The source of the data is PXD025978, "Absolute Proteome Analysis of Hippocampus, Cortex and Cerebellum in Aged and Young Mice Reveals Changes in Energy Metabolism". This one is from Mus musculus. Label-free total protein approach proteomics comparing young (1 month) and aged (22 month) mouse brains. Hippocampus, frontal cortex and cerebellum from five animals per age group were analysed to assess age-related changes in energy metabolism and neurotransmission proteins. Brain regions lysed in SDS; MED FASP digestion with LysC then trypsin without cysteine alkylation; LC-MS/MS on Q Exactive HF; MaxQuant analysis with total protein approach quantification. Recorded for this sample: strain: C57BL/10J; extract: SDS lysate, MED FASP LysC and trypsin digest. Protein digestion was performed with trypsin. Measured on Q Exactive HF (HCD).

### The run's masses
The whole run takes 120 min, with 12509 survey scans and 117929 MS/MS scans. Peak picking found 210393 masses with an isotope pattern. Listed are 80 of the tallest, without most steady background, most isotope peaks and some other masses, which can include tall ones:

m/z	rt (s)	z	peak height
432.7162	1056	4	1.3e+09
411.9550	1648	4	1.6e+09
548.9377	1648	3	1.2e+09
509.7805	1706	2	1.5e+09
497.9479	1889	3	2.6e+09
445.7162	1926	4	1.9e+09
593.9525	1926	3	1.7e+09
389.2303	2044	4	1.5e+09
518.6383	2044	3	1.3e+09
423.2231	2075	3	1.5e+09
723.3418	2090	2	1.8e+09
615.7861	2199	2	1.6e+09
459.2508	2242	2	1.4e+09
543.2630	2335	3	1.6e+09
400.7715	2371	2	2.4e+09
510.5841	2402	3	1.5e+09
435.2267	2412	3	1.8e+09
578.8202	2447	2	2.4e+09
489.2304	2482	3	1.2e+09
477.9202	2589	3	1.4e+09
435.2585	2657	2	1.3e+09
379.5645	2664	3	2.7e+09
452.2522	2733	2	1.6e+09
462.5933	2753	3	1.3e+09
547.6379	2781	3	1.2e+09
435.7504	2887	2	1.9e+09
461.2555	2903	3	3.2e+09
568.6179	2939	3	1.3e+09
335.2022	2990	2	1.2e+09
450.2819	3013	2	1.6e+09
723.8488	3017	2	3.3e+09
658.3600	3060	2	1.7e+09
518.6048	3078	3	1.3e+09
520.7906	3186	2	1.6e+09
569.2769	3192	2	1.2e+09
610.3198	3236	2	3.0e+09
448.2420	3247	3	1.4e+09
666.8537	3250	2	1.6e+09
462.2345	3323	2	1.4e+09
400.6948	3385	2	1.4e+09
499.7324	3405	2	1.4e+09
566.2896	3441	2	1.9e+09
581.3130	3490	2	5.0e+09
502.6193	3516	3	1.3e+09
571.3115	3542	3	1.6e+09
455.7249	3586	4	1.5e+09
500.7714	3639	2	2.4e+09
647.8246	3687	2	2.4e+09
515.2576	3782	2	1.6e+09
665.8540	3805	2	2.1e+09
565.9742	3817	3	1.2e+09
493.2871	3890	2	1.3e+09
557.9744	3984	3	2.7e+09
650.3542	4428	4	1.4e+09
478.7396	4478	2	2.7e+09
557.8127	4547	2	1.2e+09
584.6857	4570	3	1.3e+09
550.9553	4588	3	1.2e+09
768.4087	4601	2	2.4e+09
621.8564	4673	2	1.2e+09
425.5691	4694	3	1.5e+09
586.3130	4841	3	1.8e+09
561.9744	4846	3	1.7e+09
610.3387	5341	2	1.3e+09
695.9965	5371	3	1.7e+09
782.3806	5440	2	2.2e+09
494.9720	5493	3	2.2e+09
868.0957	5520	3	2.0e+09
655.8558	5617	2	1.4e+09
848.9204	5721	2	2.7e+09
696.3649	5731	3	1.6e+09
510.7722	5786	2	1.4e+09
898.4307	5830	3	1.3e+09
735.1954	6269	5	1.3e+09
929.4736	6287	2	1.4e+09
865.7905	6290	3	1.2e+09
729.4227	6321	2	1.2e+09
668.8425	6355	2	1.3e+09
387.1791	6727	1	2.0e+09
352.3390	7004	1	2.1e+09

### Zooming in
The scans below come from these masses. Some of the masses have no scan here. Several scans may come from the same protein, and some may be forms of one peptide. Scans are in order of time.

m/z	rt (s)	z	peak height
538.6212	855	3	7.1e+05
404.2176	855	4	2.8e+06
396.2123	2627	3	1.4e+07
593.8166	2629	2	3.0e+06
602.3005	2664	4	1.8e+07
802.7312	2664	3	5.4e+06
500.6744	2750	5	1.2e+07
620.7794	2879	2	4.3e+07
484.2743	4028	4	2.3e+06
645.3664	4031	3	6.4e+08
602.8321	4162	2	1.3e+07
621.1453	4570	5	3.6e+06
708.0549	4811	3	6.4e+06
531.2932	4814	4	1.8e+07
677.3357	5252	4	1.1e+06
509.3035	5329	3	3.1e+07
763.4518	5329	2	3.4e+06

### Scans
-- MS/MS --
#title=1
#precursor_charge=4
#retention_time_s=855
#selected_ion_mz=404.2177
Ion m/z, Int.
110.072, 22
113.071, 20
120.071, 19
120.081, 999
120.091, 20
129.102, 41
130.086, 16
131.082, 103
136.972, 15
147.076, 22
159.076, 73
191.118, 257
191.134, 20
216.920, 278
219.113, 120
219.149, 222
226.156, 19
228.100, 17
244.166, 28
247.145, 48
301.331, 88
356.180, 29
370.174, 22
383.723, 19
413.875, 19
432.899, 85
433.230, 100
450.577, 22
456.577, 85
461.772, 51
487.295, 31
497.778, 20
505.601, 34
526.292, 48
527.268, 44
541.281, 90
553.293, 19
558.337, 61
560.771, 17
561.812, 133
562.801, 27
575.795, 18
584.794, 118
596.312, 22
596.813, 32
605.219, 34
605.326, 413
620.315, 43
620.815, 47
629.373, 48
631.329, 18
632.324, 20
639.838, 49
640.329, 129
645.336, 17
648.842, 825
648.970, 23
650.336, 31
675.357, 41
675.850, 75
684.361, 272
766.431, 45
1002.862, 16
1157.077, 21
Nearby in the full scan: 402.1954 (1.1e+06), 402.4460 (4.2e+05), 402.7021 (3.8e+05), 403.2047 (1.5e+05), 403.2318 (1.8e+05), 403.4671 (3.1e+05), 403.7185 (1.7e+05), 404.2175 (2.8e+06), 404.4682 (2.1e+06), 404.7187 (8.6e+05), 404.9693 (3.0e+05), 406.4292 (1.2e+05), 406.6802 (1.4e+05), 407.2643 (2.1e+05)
Call: VFASSAERHAASRPK
How sure: 99%
Also possible: n/a
Source protein: Synaptosomal-associated protein 47 (Snap47, Q8R570)
Annotated peaks:
y_2 244.166
y_4 487.295
y_5 558.337
y_6 629.373
y_7 766.431
y_7²⁺ 383.723
y_8²⁺ 461.772
y_9²⁺ 526.292
y_10²⁺ 561.812
y_11²⁺ 605.326
y_12²⁺ 648.842
y_12³⁺ 432.899
y_13²⁺ 684.361
y_13³⁺ 456.577
y_14³⁺ 505.601
b_2 247.145
y_1-H2O 129.102
y_1-NH3 130.086
y_2-H2O 226.156
y_10-NH3²⁺ 553.293
y_11-NH3²⁺ 596.813
y_12-H2O²⁺ 639.838
y_12-NH3²⁺ 640.329
y_13-H2O²⁺ 675.357
y_13-NH3²⁺ 675.850
a_2 219.149
int(AS-CO) 131.082
int(AS) 159.076
int(FA-CO) 191.118
int(FA) 219.113
Imm-H 110.072
Imm-F 120.081
y_12³⁺ M+1 433.230

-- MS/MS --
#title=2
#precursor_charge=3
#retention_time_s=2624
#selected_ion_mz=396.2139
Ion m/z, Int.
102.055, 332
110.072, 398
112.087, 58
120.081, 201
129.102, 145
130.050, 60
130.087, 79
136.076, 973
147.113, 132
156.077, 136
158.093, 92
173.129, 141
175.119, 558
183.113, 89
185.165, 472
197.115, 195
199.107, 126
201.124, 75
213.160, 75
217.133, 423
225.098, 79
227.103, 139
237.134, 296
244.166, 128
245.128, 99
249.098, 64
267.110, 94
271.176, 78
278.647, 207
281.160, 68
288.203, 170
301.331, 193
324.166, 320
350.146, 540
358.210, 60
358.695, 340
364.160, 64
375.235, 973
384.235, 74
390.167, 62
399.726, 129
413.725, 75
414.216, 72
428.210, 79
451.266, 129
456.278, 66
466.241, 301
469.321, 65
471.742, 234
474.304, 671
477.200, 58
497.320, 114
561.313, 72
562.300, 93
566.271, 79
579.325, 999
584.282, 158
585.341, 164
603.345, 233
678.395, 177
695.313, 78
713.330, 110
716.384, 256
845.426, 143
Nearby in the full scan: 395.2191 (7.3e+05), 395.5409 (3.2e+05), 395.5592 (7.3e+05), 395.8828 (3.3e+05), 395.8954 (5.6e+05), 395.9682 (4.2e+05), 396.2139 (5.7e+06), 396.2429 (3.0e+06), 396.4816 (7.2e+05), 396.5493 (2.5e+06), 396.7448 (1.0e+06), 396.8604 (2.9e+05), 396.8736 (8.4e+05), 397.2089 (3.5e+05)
Call: VHSPYEVSIR
How sure: 99%
Also possible: n/a
Source protein: Synaptosomal-associated protein 47 (Snap47, Q8R570)
Annotated peaks:
y_1 175.119
y_2 288.203
y_3 375.235
y_4 474.304
y_5 603.345
b_2 237.134
b_3 324.166
b_5 584.282
b_6 713.330
y_1-NH3 158.093
y_2-NH3 271.176
y_3-NH3 358.210
y_5-H2O 585.341
b_5-H2O 566.271
b_6-H2O 695.313
int(SI-CO) 173.129
int(SI-H2O) 183.113
int(SI) 201.124
int(HS) 225.098
int(PYE) 390.167
int(SPYE) 477.200
Imm-E 102.055
Imm-H 110.072
Imm-R-NH3 112.087
Imm-Y 136.076

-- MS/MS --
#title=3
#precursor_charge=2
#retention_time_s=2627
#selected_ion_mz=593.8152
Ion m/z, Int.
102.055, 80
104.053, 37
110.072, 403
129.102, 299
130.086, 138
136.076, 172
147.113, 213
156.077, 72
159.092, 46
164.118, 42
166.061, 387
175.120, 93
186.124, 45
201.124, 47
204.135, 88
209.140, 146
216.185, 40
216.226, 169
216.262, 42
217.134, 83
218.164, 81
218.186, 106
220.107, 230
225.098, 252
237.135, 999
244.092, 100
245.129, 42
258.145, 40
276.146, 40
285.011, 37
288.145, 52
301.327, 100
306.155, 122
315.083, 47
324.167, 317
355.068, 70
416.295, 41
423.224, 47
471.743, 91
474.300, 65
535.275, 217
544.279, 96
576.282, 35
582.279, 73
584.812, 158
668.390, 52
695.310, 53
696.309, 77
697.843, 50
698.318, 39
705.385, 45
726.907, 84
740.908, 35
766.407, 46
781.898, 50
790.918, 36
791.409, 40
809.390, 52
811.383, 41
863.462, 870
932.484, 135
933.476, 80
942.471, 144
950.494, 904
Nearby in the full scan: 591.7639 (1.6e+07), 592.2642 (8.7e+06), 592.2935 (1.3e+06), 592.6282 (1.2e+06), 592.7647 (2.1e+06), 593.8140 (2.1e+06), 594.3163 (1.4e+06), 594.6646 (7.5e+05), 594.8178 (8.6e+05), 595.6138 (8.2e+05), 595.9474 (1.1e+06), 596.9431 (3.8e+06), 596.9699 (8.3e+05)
Same neutral mass as scan 2, in a different charge state and at about the same time. The peaks in common include that scan's b_2, b_3, y_1 and y_4.
Call: VHSPYEVSIR
How sure: 99%
Also possible: n/a
Source protein: Synaptosomal-associated protein 47 (Snap47, Q8R570)
Annotated peaks:
y_1 175.120
y_4 474.300
y_6 766.407
y_7 863.462
y_8 950.494
y_9²⁺ 544.279
b_2 237.135
b_3 324.167
y_8-H2O 932.484
y_8-NH3 933.476
y_9-H2O²⁺ 535.275
b_3-H2O 306.155
b_6-H2O 695.310
a_2 209.140
parent-H2O²⁺ 584.812
int(SI) 201.124
int(HS) 225.098
Imm-E 102.055
Imm-H 110.072
Imm-Y 136.076

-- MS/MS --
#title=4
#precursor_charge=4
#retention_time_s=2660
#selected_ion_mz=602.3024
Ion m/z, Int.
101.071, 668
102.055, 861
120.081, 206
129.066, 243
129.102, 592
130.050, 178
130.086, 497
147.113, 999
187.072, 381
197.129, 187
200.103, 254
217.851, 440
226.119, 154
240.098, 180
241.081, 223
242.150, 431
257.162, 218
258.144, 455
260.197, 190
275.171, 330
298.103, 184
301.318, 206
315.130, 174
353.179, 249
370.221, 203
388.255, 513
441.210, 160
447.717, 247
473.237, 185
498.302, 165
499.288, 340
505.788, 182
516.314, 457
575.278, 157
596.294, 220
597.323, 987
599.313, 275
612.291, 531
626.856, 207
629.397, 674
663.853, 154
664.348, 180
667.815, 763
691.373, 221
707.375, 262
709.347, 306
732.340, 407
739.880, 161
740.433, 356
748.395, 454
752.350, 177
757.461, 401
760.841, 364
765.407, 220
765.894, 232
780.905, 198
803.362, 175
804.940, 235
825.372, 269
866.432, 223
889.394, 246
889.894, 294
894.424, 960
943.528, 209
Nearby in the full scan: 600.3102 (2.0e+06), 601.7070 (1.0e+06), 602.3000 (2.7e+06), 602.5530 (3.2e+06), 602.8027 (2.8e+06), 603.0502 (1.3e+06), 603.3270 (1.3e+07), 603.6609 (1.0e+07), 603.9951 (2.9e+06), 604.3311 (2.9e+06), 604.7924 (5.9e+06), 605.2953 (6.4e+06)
Call: GCTPHRELPTGGQEGEQLQLQK
How sure: 99%
Also possible: n/a
Source protein: Synaptosomal-associated protein 47 (Snap47, Q8R570)
Annotated peaks:
y_1 147.113
y_2 275.171
y_3 388.255
y_4 516.314
y_5 629.397
y_6 757.461
y_8 943.528
b_8 894.424
b_8²⁺ 447.717
b_11²⁺ 575.278
b_13²⁺ 667.815
b_14²⁺ 732.340
b_15²⁺ 760.841
b_16²⁺ 825.372
b_17²⁺ 889.394
y_1-H2O 129.102
y_1-NH3 130.086
y_2-H2O 257.162
y_2-NH3 258.144
y_4-H2O 498.302
y_4-NH3 499.288
y_6-NH3 740.433
a_8 866.432
int(EG) 187.072
int(QL) 242.150
int(GQE) 315.130
int(PTGGQ) 441.210
Imm-Q 101.071
Imm-E 102.055
b_17²⁺ M+1 889.894

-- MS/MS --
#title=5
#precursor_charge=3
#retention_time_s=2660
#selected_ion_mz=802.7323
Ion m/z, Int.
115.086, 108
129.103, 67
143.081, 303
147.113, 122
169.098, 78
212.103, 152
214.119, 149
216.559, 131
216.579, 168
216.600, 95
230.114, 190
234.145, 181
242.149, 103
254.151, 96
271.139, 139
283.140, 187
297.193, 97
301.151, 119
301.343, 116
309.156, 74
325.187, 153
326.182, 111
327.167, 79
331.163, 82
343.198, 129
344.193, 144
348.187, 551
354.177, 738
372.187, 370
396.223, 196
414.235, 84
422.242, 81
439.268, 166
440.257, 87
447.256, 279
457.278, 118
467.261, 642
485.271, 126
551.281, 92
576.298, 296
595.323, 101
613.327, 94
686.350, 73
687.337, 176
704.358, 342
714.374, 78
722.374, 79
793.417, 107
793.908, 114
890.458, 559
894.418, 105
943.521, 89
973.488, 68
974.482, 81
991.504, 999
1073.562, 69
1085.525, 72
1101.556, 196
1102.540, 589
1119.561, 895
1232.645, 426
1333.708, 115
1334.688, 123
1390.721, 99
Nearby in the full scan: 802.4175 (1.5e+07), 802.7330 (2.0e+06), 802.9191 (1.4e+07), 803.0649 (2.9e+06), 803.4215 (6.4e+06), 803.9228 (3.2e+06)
Same neutral mass as scan 4, at another charge and at about the same time. Shared peaks include scan 4's b_8, y_1 and y_8.
Call: GCTPHRELPTGGQEGEQLQLQK
How sure: 60%
Also possible: n/a
Source protein: Synaptosomal-associated protein 47 (Snap47, Q8R570), if the peptide is right
Annotated peaks:
y_1 147.113
y_8 943.521
b_8 894.418
y_1-H2O 129.103

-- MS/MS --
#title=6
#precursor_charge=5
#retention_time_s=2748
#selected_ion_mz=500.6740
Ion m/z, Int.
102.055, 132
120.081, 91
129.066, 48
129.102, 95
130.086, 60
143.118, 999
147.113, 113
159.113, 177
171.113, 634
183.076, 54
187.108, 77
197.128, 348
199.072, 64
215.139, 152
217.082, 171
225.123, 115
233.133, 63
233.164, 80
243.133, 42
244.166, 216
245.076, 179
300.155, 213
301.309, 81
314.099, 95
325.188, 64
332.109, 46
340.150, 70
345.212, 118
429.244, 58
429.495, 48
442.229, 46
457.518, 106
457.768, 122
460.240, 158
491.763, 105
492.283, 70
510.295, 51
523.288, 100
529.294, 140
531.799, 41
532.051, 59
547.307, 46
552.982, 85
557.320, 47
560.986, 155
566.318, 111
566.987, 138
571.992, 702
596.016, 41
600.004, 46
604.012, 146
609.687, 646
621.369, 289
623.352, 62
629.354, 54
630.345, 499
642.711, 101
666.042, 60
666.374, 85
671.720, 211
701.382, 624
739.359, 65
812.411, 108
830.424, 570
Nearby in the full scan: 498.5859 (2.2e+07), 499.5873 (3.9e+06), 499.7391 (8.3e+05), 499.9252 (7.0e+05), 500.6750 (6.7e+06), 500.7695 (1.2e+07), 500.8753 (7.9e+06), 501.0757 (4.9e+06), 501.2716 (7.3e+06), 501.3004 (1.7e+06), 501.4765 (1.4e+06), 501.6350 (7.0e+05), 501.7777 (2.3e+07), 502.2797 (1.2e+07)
Call: unassigned
Several fragments fit a peptide of similar m/z: GLEAGLDTPK [z=2] - y_1 147.113, b_2 171.113, y_2 244.166, b_3 300.155, y_3 345.212, y_4 460.240, y_6 630.345, y_7 701.382, y_8 830.424

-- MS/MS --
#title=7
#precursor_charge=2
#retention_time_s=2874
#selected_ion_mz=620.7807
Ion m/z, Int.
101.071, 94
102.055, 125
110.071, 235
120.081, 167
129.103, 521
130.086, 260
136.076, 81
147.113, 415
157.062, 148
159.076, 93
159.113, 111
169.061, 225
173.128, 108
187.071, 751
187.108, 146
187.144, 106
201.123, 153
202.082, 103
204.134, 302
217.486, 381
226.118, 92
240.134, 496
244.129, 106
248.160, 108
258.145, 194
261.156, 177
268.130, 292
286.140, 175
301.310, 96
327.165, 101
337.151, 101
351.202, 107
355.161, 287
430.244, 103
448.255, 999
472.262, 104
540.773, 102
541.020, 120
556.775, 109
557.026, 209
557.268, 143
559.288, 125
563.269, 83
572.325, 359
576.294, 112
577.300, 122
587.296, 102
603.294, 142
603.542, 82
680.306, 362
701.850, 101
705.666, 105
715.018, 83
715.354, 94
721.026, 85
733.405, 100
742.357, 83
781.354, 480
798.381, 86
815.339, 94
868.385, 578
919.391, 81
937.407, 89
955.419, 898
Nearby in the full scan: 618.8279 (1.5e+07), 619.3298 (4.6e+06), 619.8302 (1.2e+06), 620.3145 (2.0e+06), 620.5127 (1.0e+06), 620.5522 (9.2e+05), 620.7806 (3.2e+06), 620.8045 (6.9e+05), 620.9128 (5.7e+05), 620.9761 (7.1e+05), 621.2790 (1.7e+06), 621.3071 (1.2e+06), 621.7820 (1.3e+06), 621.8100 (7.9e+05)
Call: EGVSSTCEPFGK
How sure: 99%
Also possible: n/a
Source protein: Synaptosomal-associated protein 47 (Snap47, Q8R570)
Annotated peaks:
y_1 147.113
y_2 204.134
y_3 351.202
y_4 448.255
y_5 577.300
y_6 680.306
y_7 781.354
y_8 868.385
y_9 955.419
b_2 187.071
b_3 286.140
y_1-H2O 129.103
y_1-NH3 130.086
y_2-NH3 187.108
y_4-H2O 430.244
y_5-H2O 559.288
y_9-H2O 937.407
b_2-H2O 169.061
b_3-H2O 268.130
b_4-H2O 355.161
a_1 102.055
a_2 159.076
a_3 258.145
int(GVS-H2O) 226.118
int(GVS) 244.129
Imm-F 120.081

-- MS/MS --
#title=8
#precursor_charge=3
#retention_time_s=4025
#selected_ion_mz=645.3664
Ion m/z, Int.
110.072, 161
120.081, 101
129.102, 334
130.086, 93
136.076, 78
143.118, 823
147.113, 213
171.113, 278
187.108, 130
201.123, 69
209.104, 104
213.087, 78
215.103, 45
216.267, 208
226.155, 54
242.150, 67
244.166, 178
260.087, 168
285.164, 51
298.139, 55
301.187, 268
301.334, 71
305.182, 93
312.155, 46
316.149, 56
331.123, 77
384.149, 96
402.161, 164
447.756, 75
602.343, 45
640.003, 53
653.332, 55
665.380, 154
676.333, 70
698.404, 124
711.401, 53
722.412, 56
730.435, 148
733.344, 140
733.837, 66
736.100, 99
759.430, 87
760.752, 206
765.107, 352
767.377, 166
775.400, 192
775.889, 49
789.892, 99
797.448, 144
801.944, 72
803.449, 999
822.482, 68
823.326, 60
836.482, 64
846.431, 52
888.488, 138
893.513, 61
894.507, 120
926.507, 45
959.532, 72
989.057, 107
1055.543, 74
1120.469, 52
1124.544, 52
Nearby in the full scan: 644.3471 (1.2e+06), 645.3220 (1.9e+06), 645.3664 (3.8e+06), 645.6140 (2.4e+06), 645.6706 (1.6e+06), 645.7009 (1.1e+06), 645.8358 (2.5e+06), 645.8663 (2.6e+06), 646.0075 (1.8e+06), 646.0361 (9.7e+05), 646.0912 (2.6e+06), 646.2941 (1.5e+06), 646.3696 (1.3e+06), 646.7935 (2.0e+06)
Call: QRFIGKPDVAYQLISAK
How sure: 90%
Also possible: n/a
Source protein: Synaptosomal-associated protein 47 (Snap47, Q8R570)
Annotated peaks:
y_1 147.113
y_3 305.182
y_7 822.482
y_8 893.513
b_2 285.164
b_5 602.343
b_6 730.435
b_16²⁺ 894.507
y_1-H2O 129.102
y_1-NH3 130.086
y_2-NH3 201.123
Imm-F 120.081
Imm-Y 136.076

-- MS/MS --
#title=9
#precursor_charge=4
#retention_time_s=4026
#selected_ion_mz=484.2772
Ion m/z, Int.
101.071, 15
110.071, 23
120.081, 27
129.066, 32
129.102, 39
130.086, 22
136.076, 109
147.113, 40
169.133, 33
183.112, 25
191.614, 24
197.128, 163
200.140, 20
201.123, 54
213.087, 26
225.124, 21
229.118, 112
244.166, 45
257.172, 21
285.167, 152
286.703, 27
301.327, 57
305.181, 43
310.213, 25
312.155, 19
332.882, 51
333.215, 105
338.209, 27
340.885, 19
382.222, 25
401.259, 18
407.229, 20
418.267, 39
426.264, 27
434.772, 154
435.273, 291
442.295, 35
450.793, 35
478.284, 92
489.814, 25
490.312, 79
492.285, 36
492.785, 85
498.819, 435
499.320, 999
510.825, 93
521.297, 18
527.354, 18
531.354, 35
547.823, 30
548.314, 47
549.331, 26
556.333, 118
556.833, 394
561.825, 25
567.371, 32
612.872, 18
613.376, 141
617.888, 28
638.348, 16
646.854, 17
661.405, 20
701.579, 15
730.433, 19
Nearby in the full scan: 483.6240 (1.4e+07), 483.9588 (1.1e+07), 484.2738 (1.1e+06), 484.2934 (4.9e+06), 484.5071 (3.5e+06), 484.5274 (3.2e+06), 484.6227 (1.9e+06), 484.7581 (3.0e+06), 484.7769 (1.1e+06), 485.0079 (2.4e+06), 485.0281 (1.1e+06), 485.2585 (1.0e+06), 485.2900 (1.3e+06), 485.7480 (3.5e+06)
Same neutral mass as scan 8, in a different charge state and at about the same time. Shared peaks include that scan's b_2, b_6, y_1 and y_3.
Call: QRFIGKPDVAYQLISAK
How sure: 90%
Also possible: n/a
Source protein: Synaptosomal-associated protein 47 (Snap47, Q8R570)
Annotated peaks:
y_1 147.113
y_3 305.181
y_4 418.267
y_5 531.354
b_2 285.167
b_6 730.433
b_9²⁺ 521.297
b_11²⁺ 638.348
y_1-H2O 129.102
y_1-NH3 130.086
y_2-H2O 200.140
y_2-NH3 201.123
a_1 101.071
a_2 257.172
Imm-F 120.081
Imm-Y 136.076

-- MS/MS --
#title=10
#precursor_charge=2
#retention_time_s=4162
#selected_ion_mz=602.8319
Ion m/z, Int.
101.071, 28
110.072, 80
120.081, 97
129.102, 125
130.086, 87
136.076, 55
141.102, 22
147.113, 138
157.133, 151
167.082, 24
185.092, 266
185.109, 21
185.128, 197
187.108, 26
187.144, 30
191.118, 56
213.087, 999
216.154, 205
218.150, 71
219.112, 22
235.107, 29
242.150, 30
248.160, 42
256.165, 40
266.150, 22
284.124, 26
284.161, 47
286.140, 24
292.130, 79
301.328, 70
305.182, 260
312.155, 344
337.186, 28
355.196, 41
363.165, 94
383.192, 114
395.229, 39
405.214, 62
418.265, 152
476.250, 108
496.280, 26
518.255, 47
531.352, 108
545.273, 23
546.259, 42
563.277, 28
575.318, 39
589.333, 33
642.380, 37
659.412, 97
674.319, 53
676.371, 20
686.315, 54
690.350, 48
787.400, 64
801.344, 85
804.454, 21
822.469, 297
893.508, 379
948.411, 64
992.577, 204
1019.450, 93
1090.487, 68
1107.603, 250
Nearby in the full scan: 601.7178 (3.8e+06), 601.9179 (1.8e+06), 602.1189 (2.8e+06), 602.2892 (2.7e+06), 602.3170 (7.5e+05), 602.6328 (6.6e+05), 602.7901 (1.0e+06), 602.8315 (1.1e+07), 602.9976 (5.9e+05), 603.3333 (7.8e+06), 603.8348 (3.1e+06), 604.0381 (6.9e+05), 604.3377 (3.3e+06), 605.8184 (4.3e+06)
Against scan 8, this peptide measures about 729.43 Da lighter. Shared peaks include scan 8's y_1, y_3, y_7 and y_8.
Call: PDVAYQLISAK
How sure: 99%
Also possible: n/a
Source protein: Synaptosomal-associated protein 47 (Snap47, Q8R570)
Annotated peaks:
y_1 147.113
y_2 218.150
y_3 305.182
y_4 418.265
y_5 531.352
y_6 659.412
y_7 822.469
y_8 893.508
y_9 992.577
y_10 1107.603
b_2 213.087
b_3 312.155
b_4 383.192
b_5 546.259
b_6 674.319
b_7 787.400
y_1-H2O 129.102
y_1-NH3 130.086
y_6-NH3 642.380
y_7-H2O 804.454
a_2 185.092
a_3 284.161
a_4 355.196
int(AY) 235.107
int(QL) 242.150
int(DVA) 286.140
int(YQ) 292.130
int(AYQ) 363.165
int(YQL) 405.214
int(AYQL) 476.250
Imm-Q 101.071
Imm-Y 136.076

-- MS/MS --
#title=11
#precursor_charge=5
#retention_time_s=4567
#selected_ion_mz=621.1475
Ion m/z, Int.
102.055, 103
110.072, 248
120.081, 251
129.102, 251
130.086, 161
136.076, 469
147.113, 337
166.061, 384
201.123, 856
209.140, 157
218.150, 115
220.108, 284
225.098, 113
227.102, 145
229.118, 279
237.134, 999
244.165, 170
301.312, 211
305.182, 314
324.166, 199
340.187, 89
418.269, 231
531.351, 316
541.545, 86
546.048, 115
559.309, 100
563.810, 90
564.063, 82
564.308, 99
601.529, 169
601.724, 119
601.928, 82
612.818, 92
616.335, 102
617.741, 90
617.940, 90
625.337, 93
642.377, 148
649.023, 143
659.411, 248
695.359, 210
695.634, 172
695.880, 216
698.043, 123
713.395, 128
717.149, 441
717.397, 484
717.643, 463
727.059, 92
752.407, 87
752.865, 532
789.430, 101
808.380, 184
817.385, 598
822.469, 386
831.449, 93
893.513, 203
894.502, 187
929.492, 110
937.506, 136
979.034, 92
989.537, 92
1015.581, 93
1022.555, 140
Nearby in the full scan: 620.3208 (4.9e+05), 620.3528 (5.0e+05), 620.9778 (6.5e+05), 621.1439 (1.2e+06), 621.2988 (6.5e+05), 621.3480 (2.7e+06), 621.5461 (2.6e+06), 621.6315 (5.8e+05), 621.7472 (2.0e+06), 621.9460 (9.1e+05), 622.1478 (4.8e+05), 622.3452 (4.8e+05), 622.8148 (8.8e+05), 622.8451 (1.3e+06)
Against scan 9, this peptide measures about 1167.62 Da heavier. The peaks in common include scan 9's y_1, y_3, y_4 and y_5.
Call: VHSPYEVSIRQRFIGKPDVAYQLISAK
How sure: 90%
Also possible: n/a
Source protein: Synaptosomal-associated protein 47 (Snap47, Q8R570)
Annotated peaks:
y_1 147.113
y_2 218.150
y_3 305.182
y_4 418.269
y_5 531.351
y_6 659.411
y_7 822.469
y_8 893.513
y_23³⁺ 894.502
b_2 237.134
b_3 324.166
y_1-H2O 129.102
y_1-NH3 130.086
y_2-NH3 201.123
y_6-NH3 642.377
b_17-NH3²⁺ 989.537
a_2 209.140
parent-NH3⁵⁺ 617.741
int(HS) 225.098
int(EV) 229.118
Imm-E 102.055
Imm-H 110.072
Imm-F 120.081
Imm-Y 136.076
parent-NH3⁵⁺ M+1 617.940

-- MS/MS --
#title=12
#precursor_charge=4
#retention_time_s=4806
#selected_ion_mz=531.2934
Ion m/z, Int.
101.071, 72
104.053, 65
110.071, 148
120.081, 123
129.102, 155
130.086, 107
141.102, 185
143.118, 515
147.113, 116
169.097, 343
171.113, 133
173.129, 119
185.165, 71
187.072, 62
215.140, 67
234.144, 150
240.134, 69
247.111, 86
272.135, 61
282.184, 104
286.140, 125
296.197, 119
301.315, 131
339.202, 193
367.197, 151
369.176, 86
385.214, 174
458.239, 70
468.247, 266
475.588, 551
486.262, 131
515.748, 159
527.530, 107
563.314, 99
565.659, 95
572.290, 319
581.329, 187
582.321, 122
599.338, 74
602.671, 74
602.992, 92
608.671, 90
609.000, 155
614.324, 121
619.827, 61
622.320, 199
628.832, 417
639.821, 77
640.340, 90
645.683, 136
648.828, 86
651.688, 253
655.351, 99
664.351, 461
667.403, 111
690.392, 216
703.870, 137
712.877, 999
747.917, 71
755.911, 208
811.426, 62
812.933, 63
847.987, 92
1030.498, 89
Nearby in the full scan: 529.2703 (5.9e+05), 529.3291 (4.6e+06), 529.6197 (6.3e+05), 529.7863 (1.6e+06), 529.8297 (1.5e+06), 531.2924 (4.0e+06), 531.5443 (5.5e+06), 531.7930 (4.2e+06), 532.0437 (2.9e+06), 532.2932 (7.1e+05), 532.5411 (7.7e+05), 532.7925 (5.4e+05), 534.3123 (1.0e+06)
Call: EGVVITVPAIISERAESHSK
How sure: 99%
Also possible: n/a
Source protein: Synaptosomal-associated protein 47 (Snap47, Q8R570)
Annotated peaks:
y_1 147.113
y_2 234.144
y_4 458.239
y_9 1030.498
y_9²⁺ 515.748
y_10²⁺ 572.290
y_11²⁺ 628.832
y_12²⁺ 664.351
y_13²⁺ 712.877
y_13³⁺ 475.588
y_15²⁺ 812.933
b_2 187.072
b_3 286.140
b_6 599.338
y_1-H2O 129.102
y_1-NH3 130.086
y_11-H2O²⁺ 619.827
y_12-H2O²⁺ 655.351
y_13-H2O²⁺ 703.870
b_4-H2O 367.197
b_6-H2O 581.329
int(PA-CO) 141.102
int(PA) 169.097
int(IT) 215.140
Imm-H 110.071

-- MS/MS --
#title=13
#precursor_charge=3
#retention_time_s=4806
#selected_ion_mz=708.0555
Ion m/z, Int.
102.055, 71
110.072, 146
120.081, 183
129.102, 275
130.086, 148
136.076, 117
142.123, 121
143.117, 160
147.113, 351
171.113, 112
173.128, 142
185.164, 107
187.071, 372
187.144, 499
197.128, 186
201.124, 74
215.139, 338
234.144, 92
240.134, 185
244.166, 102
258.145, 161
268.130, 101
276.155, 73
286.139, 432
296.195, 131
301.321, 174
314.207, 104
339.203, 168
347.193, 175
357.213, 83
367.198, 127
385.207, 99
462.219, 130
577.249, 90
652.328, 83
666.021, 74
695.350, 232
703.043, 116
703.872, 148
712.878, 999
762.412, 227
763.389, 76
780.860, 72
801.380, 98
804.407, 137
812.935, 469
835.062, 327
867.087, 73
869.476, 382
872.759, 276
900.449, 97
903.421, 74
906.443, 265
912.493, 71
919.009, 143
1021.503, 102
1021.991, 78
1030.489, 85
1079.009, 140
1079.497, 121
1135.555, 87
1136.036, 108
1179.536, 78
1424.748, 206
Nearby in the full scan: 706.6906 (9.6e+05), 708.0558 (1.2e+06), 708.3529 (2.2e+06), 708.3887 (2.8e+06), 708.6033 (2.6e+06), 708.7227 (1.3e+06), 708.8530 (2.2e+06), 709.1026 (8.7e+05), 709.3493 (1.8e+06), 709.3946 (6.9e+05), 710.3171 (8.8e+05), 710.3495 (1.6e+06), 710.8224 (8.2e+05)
The same neutral mass as scan 12, in a different charge state and at about the same time. Recurring here: scan 12's b_2, b_3, y_1, y_2, y_9, y_13²⁺ and y_15²⁺.
Call: EGVVITVPAIISERAESHSK
How sure: 90%
Also possible: n/a
Source protein: Synaptosomal-associated protein 47 (Snap47, Q8R570)
Annotated peaks:
y_1 147.113
y_2 234.144
y_9 1030.489
y_13 1424.748
y_13²⁺ 712.878
y_14²⁺ 762.412
y_15²⁺ 812.935
y_16²⁺ 869.476
y_17²⁺ 919.009
b_2 187.071
b_3 286.139
b_4 385.207
y_1-H2O 129.102
y_1-NH3 130.086
y_13-H2O²⁺ 703.872
b_3-H2O 268.130
b_4-H2O 367.198
a_1 102.055
a_3 258.145
a_4 357.213
int(TV-CO) 173.128
int(IT-CO) 187.144
int(VP) 197.128
int(TV) 201.124
int(IT) 215.139
int(VIT-H2O) 296.195
int(VIT) 314.207
Imm-H 110.072

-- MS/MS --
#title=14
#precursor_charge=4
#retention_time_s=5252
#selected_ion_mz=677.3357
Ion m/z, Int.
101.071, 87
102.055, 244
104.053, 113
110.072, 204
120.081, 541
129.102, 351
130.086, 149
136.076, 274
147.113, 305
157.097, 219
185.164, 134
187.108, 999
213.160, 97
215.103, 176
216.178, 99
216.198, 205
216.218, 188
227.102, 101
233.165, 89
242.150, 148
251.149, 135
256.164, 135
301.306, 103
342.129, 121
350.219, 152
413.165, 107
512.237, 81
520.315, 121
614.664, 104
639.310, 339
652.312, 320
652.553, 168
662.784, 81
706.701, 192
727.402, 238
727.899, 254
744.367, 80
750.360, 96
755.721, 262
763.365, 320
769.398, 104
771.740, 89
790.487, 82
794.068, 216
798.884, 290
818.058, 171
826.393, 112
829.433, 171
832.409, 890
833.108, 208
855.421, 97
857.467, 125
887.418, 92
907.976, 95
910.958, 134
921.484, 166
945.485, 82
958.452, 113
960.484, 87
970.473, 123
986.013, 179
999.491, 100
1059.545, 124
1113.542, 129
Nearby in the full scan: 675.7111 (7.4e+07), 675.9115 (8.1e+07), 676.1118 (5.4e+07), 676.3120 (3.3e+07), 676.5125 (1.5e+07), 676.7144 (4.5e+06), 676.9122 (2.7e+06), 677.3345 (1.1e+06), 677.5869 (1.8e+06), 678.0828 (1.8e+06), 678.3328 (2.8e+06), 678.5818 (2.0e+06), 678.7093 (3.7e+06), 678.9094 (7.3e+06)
Call: GVVPEDAVETLAGSLGTREADPEHEK
How sure: 90%
Also possible: n/a
Source protein: Calpastatin (Cast, P51125)
Annotated peaks:
y_1 147.113
y_5 639.310
y_14²⁺ 763.365
y_15²⁺ 798.884
y_16²⁺ 855.421
y_18²⁺ 970.473
b_2 157.097
b_3 256.164
y_1-NH3 130.086
a_2 129.102
int(LAG) 242.150
int(PED) 342.129
int(PEDA) 413.165
int(PEDAV) 512.237
Imm-E 102.055
Imm-H 110.072

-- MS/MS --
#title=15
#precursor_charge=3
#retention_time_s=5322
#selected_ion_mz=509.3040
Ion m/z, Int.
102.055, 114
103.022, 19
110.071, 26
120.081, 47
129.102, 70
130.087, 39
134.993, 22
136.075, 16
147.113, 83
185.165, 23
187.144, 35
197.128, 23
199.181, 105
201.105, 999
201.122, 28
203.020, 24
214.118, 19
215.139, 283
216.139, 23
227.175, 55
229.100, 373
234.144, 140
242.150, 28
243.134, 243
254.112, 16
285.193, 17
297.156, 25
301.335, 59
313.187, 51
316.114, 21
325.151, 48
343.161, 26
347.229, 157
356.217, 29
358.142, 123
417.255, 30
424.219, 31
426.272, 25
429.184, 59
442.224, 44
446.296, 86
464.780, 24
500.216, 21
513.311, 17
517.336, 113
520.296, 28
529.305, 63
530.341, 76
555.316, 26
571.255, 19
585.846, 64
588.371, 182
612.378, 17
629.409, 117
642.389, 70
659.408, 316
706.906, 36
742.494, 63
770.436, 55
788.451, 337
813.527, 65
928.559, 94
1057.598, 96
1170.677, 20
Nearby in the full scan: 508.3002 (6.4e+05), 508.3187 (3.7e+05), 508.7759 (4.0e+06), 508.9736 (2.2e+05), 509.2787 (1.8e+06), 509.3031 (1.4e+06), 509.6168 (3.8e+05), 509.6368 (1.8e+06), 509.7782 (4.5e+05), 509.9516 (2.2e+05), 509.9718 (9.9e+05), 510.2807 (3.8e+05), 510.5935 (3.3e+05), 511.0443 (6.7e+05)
Call: IELLEDALVLRNK
How sure: 99%
Also possible: n/a
Source protein: Synaptosomal-associated protein 47 (Snap47, Q8R570)
Annotated peaks:
y_1 147.113
y_3 417.255
y_4 530.341
y_5 629.409
y_6 742.494
y_7 813.527
y_8 928.559
y_8²⁺ 464.780
y_9 1057.598
y_9²⁺ 529.305
y_10 1170.677
y_10²⁺ 585.846
y_11²⁺ 642.389
y_12²⁺ 706.906
b_2 243.134
b_3 356.217
y_1-H2O 129.102
y_1-NH3 130.087
y_4-NH3 513.311
y_5-NH3 612.378
y_9-H2O²⁺ 520.296
a_2 215.139
int(EDA) 316.114
Imm-E 102.055

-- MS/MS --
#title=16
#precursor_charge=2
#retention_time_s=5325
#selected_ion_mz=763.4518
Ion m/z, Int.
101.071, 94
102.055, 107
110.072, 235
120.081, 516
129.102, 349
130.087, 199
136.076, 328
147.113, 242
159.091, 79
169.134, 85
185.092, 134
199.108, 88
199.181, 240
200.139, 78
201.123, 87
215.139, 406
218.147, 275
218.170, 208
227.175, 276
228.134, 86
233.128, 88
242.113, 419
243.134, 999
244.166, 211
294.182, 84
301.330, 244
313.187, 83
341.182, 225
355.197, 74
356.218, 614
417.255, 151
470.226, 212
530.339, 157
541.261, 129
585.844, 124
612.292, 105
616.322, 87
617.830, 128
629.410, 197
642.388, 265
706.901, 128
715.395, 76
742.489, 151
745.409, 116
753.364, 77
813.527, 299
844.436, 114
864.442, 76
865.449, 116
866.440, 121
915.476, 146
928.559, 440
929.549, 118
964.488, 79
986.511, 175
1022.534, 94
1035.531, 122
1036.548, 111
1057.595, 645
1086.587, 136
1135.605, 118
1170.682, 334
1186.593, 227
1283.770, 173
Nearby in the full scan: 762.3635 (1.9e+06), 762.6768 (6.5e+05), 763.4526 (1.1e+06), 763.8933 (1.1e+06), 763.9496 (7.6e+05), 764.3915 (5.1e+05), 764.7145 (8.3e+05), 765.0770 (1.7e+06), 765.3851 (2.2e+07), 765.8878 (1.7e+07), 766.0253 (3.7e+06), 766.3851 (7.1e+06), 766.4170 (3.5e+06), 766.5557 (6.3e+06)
Same neutral mass as scan 15, at another charge and at about the same time. Recurring here: scan 15's y_6, y_7, y_8, y_9, y_10, y_10²⁺, y_11²⁺ and y_12²⁺.
Call: IELLEDALVLRNK
How sure: 99%
Also possible: n/a
Source protein: Synaptosomal-associated protein 47 (Snap47, Q8R570)
Annotated peaks:
y_1 147.113
y_3 417.255
y_4 530.339
y_5 629.410
y_6 742.489
y_7 813.527
y_8 928.559
y_9 1057.595
y_10 1170.682
y_10²⁺ 585.844
y_11 1283.770
y_11²⁺ 642.388
y_12²⁺ 706.901
b_2 243.134
b_3 356.218
y_1-H2O 129.102
y_1-NH3 130.087
a_2 215.139
int(LL-CO) 199.181
int(LL) 227.175
Imm-E 102.055

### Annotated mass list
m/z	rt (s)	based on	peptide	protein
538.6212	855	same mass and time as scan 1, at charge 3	VFASSAERHAASRPK	Snap47
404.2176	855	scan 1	VFASSAERHAASRPK	Snap47
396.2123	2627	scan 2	VHSPYEVSIR	Snap47
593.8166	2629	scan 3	VHSPYEVSIR	Snap47
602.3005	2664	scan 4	GCTPHRELPTGGQEGEQLQLQK	Snap47
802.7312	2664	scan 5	GCTPHRELPTGGQEGEQLQLQK (uncertain)	Snap47, if the peptide is right
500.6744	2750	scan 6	no label	-
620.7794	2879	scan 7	EGVSSTCEPFGK	Snap47
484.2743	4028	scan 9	QRFIGKPDVAYQLISAK	Snap47
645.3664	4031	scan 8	QRFIGKPDVAYQLISAK	Snap47
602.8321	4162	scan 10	PDVAYQLISAK	Snap47
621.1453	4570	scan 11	VHSPYEVSIRQRFIGKPDVAYQLISAK	Snap47
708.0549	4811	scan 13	EGVVITVPAIISERAESHSK	Snap47
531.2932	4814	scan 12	EGVVITVPAIISERAESHSK	Snap47
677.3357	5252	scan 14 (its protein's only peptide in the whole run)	GVVPEDAVETLAGSLGTREADPEHEK	Cast (rests on one peptide)
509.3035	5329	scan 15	IELLEDALVLRNK	Snap47
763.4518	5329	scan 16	IELLEDALVLRNK	Snap47

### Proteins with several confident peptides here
- Scans 1, 2, 3, 4, 7, 8, 9, 10, 11, 12, 13, 15 and 16: 9 peptides of Synaptosomal-associated protein 47 (Snap47, Q8R570). These scans cover residues 194-225, 259-285 and 301-350 of its 413 residues. Scan 5 may belong here too.